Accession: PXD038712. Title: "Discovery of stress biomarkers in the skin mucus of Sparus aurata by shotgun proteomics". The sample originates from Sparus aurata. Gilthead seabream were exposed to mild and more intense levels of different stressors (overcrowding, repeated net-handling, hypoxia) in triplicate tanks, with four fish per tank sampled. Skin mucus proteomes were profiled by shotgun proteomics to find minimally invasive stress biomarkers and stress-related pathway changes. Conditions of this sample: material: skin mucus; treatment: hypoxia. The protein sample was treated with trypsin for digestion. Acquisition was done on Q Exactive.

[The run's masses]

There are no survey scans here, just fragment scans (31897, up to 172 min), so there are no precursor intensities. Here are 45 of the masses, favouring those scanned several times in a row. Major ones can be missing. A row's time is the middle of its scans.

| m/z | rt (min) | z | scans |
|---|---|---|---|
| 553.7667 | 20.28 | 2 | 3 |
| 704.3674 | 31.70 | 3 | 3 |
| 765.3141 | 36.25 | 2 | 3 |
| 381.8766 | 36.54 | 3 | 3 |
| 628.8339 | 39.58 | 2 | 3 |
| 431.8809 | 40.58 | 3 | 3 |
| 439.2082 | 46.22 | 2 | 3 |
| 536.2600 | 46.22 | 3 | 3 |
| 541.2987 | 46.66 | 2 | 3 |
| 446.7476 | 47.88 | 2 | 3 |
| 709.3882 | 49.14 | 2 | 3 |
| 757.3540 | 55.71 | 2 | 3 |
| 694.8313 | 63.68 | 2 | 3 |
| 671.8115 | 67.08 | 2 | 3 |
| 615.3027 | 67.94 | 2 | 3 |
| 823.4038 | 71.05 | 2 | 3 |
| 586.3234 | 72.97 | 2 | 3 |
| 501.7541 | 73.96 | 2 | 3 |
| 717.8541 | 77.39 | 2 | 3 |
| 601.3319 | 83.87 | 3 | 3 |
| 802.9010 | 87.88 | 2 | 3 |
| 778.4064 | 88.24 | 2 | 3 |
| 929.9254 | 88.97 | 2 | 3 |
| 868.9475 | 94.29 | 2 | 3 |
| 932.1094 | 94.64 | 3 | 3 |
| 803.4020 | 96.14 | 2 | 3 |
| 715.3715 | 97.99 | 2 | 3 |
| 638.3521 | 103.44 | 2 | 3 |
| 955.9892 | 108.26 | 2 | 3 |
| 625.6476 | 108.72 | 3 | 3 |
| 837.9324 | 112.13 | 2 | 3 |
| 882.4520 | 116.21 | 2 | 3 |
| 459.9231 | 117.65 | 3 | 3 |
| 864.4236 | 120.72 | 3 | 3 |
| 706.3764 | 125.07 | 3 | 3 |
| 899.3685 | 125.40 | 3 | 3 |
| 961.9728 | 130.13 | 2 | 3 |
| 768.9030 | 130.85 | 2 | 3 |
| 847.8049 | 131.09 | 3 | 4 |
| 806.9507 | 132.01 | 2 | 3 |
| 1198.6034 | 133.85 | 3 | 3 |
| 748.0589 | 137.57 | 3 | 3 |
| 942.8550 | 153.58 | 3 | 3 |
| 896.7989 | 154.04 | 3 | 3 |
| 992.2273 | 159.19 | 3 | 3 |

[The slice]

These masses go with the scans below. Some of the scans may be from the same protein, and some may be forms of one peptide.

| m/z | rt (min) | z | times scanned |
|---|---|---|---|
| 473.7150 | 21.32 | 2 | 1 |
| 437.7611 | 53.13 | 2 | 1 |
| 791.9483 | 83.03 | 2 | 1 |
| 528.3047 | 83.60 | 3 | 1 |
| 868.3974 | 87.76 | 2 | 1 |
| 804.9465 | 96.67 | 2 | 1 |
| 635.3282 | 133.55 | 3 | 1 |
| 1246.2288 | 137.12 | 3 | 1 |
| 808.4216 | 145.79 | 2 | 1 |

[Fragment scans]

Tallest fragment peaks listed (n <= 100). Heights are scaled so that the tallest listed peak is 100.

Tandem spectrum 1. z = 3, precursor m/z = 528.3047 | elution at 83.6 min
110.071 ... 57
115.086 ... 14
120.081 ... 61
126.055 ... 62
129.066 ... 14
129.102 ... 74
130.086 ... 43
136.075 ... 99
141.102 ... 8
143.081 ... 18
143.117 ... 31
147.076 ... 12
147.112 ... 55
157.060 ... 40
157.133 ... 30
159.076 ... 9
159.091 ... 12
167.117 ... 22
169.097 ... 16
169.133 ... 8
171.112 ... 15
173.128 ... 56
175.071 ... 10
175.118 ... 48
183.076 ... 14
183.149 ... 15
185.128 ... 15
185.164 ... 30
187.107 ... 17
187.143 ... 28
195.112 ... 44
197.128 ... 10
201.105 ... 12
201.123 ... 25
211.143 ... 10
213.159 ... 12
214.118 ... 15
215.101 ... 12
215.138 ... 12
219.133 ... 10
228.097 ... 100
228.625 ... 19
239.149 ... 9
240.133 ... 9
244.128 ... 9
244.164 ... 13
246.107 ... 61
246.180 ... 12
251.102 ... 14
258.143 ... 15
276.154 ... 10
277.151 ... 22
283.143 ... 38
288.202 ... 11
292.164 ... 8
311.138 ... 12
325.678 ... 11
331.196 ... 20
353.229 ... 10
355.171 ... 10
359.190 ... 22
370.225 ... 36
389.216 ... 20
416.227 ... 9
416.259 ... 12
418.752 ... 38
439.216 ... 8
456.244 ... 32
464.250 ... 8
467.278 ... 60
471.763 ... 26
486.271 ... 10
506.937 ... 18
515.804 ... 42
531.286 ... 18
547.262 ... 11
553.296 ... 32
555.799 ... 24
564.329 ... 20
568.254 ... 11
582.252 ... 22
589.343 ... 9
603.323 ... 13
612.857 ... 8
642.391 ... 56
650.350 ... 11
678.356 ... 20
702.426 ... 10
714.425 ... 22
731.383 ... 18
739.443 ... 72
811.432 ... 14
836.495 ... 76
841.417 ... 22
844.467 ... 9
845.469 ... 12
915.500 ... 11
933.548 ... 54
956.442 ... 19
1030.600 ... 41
Assigned peaks:
175.118	y1+ +R
642.391	y6+
739.443	y7+ +P
370.225	y7++
836.495	y8+ +P
418.752	y8++
933.548	y9+ +P
467.278	y9++
1030.600	y10+ +P
515.804	y10++
564.329	y11++ +P
612.857	y12++ +P
175.071	b2+ +SS
246.107	b3+ +A
359.190	b4+ +I
456.244	b5+ +P
553.296	b6+ +P
650.350	b7+ +P
157.060	b2-H2O+
228.097	b3-H2O+
147.076	a2+
331.196	a4+
292.164	int. PPP
389.216	int. PPPP
486.271	int. PPPPP
Putative peptide: SSAIPPPPPPPSALVR, 99%

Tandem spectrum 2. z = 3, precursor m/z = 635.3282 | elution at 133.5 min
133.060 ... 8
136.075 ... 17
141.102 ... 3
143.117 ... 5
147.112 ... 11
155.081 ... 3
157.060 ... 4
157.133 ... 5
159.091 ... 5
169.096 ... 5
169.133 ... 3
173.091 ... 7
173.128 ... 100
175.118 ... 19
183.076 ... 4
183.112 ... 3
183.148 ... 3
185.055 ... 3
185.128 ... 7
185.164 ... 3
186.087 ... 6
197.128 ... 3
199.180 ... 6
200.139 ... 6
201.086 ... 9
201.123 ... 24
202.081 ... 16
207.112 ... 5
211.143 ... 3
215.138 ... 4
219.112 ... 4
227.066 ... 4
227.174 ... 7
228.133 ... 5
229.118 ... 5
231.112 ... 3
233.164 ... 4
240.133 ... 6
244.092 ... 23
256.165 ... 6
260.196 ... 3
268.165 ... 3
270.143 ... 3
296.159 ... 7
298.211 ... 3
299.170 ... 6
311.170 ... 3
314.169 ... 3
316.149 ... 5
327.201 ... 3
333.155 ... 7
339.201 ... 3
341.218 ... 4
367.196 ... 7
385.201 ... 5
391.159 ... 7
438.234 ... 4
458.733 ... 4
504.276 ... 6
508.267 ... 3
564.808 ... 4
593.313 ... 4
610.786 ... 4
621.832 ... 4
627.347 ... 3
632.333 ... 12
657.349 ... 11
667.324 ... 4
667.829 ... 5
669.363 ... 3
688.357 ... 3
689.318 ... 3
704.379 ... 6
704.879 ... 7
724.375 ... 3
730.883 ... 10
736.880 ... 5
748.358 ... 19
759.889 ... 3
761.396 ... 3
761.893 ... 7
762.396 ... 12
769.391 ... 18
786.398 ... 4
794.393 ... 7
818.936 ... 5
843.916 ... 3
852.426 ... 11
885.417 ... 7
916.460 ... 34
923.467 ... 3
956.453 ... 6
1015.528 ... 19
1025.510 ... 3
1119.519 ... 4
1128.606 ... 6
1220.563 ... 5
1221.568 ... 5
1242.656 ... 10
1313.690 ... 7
Assigned peaks:
175.118	y1+ +R
504.276	y4+ +TVE
632.333	y5+ +Q
769.391	y6+ +H
385.201	y6++
916.460	y7+ +F
458.733	y7++
1015.528	y8+ +V
508.267	y8++
1128.606	y9+ +L
564.808	y9++
1242.656	y10+ +N
621.832	y10++
1313.690	y11+ +A
657.349	y11++
730.883	y12++ +F
852.426	y14++ +DQ
201.123	b2+ +SI
316.149	b3+ +D
786.398	y13-NH3++
843.916	y14-NH3++
183.112	b2-H2O+
173.128	a2+
186.087	int. AN
200.139	int. NL-CO
219.112	int. FA
228.133	int. NL
229.118	int. ID
244.092	int. DQ
299.170	int. ANL
327.201	int. NLV
333.155	int. FAN
391.159	int. DQF
Putative peptide: SIDQFANLVFHQTVER, 99%

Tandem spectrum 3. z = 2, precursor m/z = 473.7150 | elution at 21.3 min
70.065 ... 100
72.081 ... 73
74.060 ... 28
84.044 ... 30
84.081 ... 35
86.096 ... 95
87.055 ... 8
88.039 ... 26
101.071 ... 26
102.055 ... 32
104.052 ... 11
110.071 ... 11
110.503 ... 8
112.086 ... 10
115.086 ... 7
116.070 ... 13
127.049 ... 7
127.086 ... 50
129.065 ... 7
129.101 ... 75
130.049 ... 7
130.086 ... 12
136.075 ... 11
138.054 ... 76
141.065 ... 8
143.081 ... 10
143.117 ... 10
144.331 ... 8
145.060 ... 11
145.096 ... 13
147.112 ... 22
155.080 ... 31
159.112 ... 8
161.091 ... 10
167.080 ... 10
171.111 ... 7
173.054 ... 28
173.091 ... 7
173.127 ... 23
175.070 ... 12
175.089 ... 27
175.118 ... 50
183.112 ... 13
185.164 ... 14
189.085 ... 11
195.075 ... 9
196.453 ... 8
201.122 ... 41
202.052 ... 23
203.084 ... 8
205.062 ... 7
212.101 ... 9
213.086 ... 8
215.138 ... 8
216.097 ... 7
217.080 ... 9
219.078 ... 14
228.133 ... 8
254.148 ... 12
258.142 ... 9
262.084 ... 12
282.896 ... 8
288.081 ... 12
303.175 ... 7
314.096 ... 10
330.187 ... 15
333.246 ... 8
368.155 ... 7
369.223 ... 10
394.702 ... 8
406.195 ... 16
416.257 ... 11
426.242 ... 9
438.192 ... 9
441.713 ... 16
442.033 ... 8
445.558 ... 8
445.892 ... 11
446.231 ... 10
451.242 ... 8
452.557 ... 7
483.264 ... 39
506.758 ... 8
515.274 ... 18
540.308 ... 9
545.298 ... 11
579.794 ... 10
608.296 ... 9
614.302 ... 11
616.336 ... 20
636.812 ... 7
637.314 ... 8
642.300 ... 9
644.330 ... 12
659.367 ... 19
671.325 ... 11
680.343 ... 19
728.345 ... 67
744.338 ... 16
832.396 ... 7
Assigned peaks:
175.118	y1+ +R
369.223	y3+ +PP
426.242	y4+ +G
483.264	y5+ +G
614.302	y6+ +M
671.325	y7+ +G
728.345	y8+ +G
438.192	y9++ +M(+15.99)
219.078	b2+ +AM(+15.99)
406.195	y9-CH4SO++
155.080	b2-CH4SO+
212.101	b3-CH4SO+
441.713	parent-CH4SO++
70.065	imm. P
104.052	imm. M
112.086	imm. R-NH3
Putative peptide: AM(+15.99)GGMGGPPR, 99%

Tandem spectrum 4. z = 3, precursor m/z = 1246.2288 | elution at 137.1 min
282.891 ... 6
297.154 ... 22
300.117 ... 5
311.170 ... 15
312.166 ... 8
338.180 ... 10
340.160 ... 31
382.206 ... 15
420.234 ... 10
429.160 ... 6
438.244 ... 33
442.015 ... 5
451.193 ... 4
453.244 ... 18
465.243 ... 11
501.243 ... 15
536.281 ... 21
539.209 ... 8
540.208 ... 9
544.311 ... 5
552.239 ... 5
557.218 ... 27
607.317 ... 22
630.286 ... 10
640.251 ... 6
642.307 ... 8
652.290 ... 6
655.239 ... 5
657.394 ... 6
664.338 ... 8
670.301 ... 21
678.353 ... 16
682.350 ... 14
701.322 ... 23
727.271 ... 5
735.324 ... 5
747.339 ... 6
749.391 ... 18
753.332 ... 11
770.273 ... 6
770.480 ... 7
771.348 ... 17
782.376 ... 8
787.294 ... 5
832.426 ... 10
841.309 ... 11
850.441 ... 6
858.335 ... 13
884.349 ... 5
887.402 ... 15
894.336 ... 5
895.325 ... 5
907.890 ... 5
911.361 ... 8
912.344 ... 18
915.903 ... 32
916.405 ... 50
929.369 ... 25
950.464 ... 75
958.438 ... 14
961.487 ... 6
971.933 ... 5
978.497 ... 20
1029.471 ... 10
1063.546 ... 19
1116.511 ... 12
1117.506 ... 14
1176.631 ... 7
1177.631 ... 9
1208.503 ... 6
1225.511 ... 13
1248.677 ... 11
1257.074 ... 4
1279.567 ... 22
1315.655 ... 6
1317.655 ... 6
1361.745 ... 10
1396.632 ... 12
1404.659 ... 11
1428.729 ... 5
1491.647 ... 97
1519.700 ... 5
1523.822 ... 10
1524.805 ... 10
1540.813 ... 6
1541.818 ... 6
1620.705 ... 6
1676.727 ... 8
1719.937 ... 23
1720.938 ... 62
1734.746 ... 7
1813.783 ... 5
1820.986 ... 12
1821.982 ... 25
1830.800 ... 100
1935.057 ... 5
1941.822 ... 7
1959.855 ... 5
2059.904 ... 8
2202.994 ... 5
Assigned peaks:
338.180	y2+ +YR
501.243	y3+ +Y
630.286	y4+ +E
701.322	y5+ +A
887.402	y6+ +W
958.438	y7+ +A
1029.471	y8+ +A
1116.511	y9+ +S
1279.567	y10+ +Y
1491.647	y12+ +PD
1676.727	y14+ +GQ
1830.800	y16+ +PG
915.903	y16++
2059.904	y18+ +TQ
1404.659	y27++
787.294	b7+
858.335	b8+ +A
929.369	b9+ +A
1225.511	b12+ +PQA
1813.783	y16-NH3+
1941.822	y17-NH3+
770.273	b7-NH3+
841.309	b8-NH3+
911.361	b9-H2O+
912.344	b9-NH3+
297.154	int. APQ
311.170	int. APAA
340.160	int. QPGG
382.206	int. PAAAA
453.244	int. PAAAAA
465.243	int. PQAPA
536.281	int. PQAPAA
552.239	int. PGGQPD
916.405	y16++ 13C
1117.506	y9+ 13C
Putative peptide: DAWDNGQAAPQAPAAAAATQPGGQPDYSAAWAEYYR, 90%
Probably mixed in: SPDEGAITPVYLALLPAGATDPHGK/2 at m/z 1245.65, with b3+ 300.117, b4+ 429.160, y4+ 438.244, b6+ 557.218, b7+ 670.301, b8+ 771.348, y8+ 782.376, y10+ 950.464, y11+ 1063.546, y12+ 1176.631, y15+ 1523.822, b15+ 1540.813, y17+ 1719.937, y18+ 1820.986

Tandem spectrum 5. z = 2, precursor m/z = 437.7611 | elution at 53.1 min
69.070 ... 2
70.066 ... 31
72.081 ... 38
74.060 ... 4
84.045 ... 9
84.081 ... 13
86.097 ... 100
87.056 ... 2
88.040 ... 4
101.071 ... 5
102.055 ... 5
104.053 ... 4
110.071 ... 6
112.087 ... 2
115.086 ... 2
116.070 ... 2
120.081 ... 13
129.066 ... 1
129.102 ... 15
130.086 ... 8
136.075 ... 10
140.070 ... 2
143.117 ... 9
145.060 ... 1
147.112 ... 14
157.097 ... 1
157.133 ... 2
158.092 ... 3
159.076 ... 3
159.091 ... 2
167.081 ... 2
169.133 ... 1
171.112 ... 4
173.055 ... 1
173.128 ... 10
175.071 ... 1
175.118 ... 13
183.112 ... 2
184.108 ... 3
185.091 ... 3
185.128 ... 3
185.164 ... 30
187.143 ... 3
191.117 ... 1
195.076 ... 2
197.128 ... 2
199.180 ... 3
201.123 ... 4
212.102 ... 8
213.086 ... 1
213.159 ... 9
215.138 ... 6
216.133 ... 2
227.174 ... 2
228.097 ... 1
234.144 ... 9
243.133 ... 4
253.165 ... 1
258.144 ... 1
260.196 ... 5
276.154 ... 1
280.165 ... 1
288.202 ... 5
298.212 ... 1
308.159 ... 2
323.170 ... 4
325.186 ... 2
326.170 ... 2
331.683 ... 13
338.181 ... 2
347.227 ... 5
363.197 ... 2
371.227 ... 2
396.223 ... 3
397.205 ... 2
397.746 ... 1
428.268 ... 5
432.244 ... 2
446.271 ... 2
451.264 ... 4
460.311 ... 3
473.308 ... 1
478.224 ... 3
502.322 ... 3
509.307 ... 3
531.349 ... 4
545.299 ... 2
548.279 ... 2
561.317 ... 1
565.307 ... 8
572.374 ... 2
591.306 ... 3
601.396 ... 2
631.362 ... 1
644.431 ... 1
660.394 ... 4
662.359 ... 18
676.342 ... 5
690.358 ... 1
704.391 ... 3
Assigned peaks:
175.118	y1+ +R
338.181	y2+ +Y
451.264	y3+ +L
565.307	y4+ +N
662.359	y5+ +P
331.683	y5++
213.159	b2+ +LV
158.092	y1-NH3+
548.279	y4-NH3+
323.170	y5-NH3++
185.164	a2+
169.133	int. VP-CO
184.108	int. PN-CO
197.128	int. VP
212.102	int. PN
325.186	int. PNL
70.066	imm. P
72.081	imm. V
86.097	imm. L/I
87.056	imm. N
112.087	imm. R-NH3
136.075	imm. Y
Putative peptide: LVPNLYR, 95%

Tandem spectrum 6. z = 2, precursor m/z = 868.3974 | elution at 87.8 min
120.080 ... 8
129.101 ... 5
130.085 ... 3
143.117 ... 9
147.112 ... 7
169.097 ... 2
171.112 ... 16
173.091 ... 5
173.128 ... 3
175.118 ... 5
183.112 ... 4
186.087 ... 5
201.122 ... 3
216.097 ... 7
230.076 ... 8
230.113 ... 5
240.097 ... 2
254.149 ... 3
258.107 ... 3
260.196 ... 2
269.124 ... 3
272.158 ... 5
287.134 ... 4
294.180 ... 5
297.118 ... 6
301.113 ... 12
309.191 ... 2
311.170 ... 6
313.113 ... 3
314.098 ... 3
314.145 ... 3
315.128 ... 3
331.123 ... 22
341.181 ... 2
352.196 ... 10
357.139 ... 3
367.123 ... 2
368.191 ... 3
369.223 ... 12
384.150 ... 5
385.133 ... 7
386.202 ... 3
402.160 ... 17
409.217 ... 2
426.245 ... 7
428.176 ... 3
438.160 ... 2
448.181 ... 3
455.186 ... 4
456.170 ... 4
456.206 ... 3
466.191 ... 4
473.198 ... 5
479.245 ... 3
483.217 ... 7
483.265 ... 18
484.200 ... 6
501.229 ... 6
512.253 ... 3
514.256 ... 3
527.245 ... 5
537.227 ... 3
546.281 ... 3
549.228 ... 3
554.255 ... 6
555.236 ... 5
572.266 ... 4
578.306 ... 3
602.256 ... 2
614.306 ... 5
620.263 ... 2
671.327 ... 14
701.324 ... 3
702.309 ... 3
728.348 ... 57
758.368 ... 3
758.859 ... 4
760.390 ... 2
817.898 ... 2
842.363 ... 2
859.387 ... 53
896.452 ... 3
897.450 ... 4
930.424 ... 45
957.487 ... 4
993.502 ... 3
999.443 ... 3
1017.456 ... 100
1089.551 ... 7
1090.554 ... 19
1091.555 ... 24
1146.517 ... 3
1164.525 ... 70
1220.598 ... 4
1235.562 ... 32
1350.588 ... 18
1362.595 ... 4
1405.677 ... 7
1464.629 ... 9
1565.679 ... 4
Against scan 3, the neutral mass is about 789.36 Da heavier. Recurring here: scan 3's y1+, y3+, y4+, y5+, y6+, y7+ and y8+.
Assigned peaks:
175.118	y1+ +R
369.223	y3+ +PP
426.245	y4+ +G
483.265	y5+ +G
614.306	y6+ +M
671.327	y7+ +G
728.348	y8+ +G
859.387	y9+ +M
930.424	y10+ +A
1017.456	y11+ +S
1164.525	y12+ +F
1235.562	y13+ +A
1350.588	y14+ +D
1565.679	y16+ +TN
171.112	b2+ +VA
272.158	b3+ +T
386.202	b4+ +N
501.229	b5+ +D
572.266	b6+ +A
1464.629	b16+
352.196	y3-NH3+
409.217	y4-NH3+
842.363	y9-NH3+
999.443	y11-H2O+
1146.517	y12-H2O+
254.149	b3-H2O+
368.191	b4-H2O+
483.217	b5-H2O+
484.200	b5-NH3+
554.255	b6-H2O+
555.236	b6-NH3+
701.324	b7-H2O+
702.309	b7-NH3+
143.117	a2+
173.091	int. AT
216.097	int. TN
230.076	int. ND
269.124	int. ATN-H2O
287.134	int. ATN
301.113	int. NDA
313.113	int. TND-H2O
331.123	int. TND
402.160	int. ATND
448.181	int. NDAF
120.080	imm. F
Putative peptide: VATNDAFSAMGGMGGPPR, 99%

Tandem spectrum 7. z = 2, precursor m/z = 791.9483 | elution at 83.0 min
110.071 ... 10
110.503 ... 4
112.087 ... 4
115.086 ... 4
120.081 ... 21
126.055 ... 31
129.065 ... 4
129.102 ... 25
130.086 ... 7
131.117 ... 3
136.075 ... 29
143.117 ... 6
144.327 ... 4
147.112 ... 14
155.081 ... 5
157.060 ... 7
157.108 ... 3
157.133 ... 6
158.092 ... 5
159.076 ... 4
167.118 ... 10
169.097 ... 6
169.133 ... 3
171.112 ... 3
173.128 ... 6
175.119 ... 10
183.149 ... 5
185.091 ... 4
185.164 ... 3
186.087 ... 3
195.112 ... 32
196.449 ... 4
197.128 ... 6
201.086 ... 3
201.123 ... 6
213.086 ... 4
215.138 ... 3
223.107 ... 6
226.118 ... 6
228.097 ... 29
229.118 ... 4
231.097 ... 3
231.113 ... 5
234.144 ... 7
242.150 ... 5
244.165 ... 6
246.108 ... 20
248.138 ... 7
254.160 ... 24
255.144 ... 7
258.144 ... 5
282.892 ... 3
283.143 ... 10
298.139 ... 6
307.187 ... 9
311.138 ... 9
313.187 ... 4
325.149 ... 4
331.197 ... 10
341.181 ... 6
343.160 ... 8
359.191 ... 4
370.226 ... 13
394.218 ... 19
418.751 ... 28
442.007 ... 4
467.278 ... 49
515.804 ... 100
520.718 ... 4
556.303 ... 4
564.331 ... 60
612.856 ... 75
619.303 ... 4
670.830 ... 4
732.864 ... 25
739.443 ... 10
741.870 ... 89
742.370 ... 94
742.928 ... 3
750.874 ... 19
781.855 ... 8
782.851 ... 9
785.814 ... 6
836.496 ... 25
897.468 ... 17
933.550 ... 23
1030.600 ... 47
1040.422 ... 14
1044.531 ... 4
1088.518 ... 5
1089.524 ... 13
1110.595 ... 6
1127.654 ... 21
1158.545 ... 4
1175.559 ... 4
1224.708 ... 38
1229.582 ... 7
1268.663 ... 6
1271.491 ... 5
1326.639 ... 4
Same neutral mass as scan 1, at another charge. Recurring here: that scan's y8+, y8++, y9+, y9++, y10+, y10++, y11++ and y12++.
Assigned peaks:
175.119	y1+ +R
739.443	y7+
836.496	y8+ +P
418.751	y8++
933.550	y9+ +P
467.278	y9++
1030.600	y10+ +P
515.804	y10++
1127.654	y11+ +P
564.331	y11++
1224.708	y12+ +P
612.856	y12++
246.108	b3+ +SSA
359.191	b4+ +I
157.108	y1-H2O+
158.092	y1-NH3+
157.060	b2-H2O+
228.097	b3-H2O+
341.181	b4-H2O+
331.197	a4+
159.076	int. SA
167.118	int. PP-CO
185.091	int. PS
195.112	int. PP
112.087	imm. R-NH3
Putative peptide: SSAIPPPPPPPSALVR, 99%

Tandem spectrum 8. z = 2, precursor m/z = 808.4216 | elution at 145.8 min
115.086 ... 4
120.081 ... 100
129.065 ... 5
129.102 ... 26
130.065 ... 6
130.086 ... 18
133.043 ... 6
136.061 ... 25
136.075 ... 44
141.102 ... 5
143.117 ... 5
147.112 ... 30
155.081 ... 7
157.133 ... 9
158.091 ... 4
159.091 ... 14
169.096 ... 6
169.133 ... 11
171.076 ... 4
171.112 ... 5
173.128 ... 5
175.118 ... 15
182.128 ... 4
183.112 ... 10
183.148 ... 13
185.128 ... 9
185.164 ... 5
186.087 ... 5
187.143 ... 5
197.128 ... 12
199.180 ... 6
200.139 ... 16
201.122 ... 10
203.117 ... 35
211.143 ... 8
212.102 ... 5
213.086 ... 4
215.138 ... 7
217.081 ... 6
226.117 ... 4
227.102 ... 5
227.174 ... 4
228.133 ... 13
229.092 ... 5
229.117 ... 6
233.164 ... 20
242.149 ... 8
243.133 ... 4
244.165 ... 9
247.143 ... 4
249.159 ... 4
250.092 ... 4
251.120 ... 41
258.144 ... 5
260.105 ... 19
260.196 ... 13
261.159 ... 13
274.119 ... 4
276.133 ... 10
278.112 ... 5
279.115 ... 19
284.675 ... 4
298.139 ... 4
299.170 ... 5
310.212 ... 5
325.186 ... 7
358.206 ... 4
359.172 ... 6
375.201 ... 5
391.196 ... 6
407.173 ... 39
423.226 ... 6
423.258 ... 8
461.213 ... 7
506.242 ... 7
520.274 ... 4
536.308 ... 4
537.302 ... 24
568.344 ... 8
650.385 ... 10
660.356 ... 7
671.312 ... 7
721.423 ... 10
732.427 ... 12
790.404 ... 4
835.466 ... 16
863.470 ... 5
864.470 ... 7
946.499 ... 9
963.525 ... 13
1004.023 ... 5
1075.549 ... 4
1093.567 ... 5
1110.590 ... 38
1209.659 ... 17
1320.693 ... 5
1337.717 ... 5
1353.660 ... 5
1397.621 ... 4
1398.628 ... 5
Assigned peaks:
147.112	y1+ +K
260.196	y2+ +L
423.258	y3+ +Y
537.302	y4+ +N
650.385	y5+ +I
721.423	y6+ +A
835.466	y7+ +N
963.525	y8+ +Q
1110.590	y9+ +F
1209.659	y10+ +V
1337.717	y11+ +Q
279.115	b2+ +FM
407.173	b3+ +Q
506.242	b4+ +V
129.102	y1-H2O+
130.086	y1-NH3+
520.274	y4-NH3+
946.499	y8-NH3+
1093.567	y9-NH3+
1320.693	y11-NH3+
251.120	a2+
157.133	int. AI-CO
158.091	int. NA-CO
185.128	int. AI
186.087	int. NA
200.139	int. QV-CO
228.133	int. QV
247.143	int. VF
260.105	int. MQ
276.133	int. FQ
278.112	int. NY
299.170	int. NAI
359.172	int. MQV
375.201	int. QVF
391.196	int. INY
461.213	int. FQNA
120.081	imm. F
136.075	imm. Y
Putative peptide: FMQVFQNAINYLK, 99%

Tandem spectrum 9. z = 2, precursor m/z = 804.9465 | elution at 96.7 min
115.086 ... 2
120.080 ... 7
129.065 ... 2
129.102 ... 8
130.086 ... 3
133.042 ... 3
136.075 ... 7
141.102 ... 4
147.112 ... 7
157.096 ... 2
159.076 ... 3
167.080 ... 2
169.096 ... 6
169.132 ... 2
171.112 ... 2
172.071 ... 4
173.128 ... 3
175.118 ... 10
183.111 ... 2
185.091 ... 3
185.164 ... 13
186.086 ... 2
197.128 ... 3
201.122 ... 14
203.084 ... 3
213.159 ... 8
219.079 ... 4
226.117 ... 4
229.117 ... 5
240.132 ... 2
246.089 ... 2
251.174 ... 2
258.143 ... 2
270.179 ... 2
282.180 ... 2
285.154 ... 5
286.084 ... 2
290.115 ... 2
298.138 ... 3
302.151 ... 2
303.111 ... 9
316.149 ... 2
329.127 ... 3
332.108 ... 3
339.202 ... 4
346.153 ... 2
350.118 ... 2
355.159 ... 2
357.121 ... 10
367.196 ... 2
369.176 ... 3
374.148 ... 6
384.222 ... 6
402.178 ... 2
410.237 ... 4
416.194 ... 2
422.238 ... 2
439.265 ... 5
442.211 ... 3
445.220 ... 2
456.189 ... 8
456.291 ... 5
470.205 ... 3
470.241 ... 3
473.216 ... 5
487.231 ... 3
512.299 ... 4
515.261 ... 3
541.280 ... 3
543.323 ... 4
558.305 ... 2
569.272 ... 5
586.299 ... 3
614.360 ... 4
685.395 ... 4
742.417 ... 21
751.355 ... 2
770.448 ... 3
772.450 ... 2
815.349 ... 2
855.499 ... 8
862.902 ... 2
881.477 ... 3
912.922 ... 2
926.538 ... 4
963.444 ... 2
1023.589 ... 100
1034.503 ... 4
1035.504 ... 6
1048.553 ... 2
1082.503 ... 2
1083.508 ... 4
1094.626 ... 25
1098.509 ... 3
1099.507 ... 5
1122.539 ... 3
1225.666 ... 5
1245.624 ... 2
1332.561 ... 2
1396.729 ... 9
Assigned peaks:
175.118	y1+ +R
456.291	y4+ +PAL
543.323	y5+ +S
614.360	y6+ +A
685.395	y7+ +A
742.417	y8+ +G
855.499	y9+ +L
926.538	y10+ +A
1023.589	y11+ +P
512.299	y11++
1094.626	y12+ +A
1225.666	y13+ +M
1396.729	y15+ +GN
213.159	b2+ +VI
270.179	b3+ +G
384.222	b4+ +N
515.261	b5+ +M
586.299	b6+ +A
439.265	y4-NH3+
367.196	b4-NH3+
569.272	b6-NH3+
1048.553	b12-H2O+
185.164	a2+
558.305	a6+
129.065	int. GA
141.102	int. AP-CO
157.096	int. SP-CO
159.076	int. AS
167.080	int. SP-H2O
169.096	int. AP
171.112	int. IG
172.071	int. GN
185.091	int. SP
203.084	int. MA
240.132	int. APA
246.089	int. NM
282.180	int. PAL
285.154	int. IGN
303.111	int. GNM
339.202	int. PALG
374.148	int. GNMA
410.237	int. PALGA
416.194	int. IGNM
Putative peptide: VIGNMAPALGAASPALR, 99%

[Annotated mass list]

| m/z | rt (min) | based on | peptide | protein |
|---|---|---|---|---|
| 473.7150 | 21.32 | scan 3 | AM(+15.99)GGMGGPPR | FUBP1 |
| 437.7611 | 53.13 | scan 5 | LVPNLYR | apobb.1 |
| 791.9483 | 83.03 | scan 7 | SSAIPPPPPPPSALVR | a variant or close relative of RNA binding motif protein 4.3 (A0A671XUQ8) |
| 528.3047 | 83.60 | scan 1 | SSAIPPPPPPPSALVR | a variant or close relative of RNA binding motif protein 4.3 (A0A671XUQ8) |
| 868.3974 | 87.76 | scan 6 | VATNDAFSAMGGMGGPPR | FUBP1 |
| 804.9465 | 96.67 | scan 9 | VIGNMAPALGAASPALR | apobb.1 |
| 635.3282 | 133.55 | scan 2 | SIDQFANLVFHQTVER | LSM1 |
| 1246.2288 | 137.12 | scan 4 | DAWDNGQAAPQAPAAAAATQPGGQPDYSAAWAEYYR | FUBP1 |
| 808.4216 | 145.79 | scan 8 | FMQVFQNAINYLK | apobb.1 |

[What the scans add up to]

- Scans 3, 4 and 6: 3 peptides of Far upstream element (FUSE) binding protein 1 (FUBP1, A0A671VBD4). These scans cover residues 80-97 and 620-655 of its 679 residues.
- Scans 5, 8 and 9: 3 peptides of Vitellogenin domain-containing protein (apobb.1, A0A671W5I3). These scans cover residues 462-478, 2213-2225 and 2354-2360 of its 3765 residues.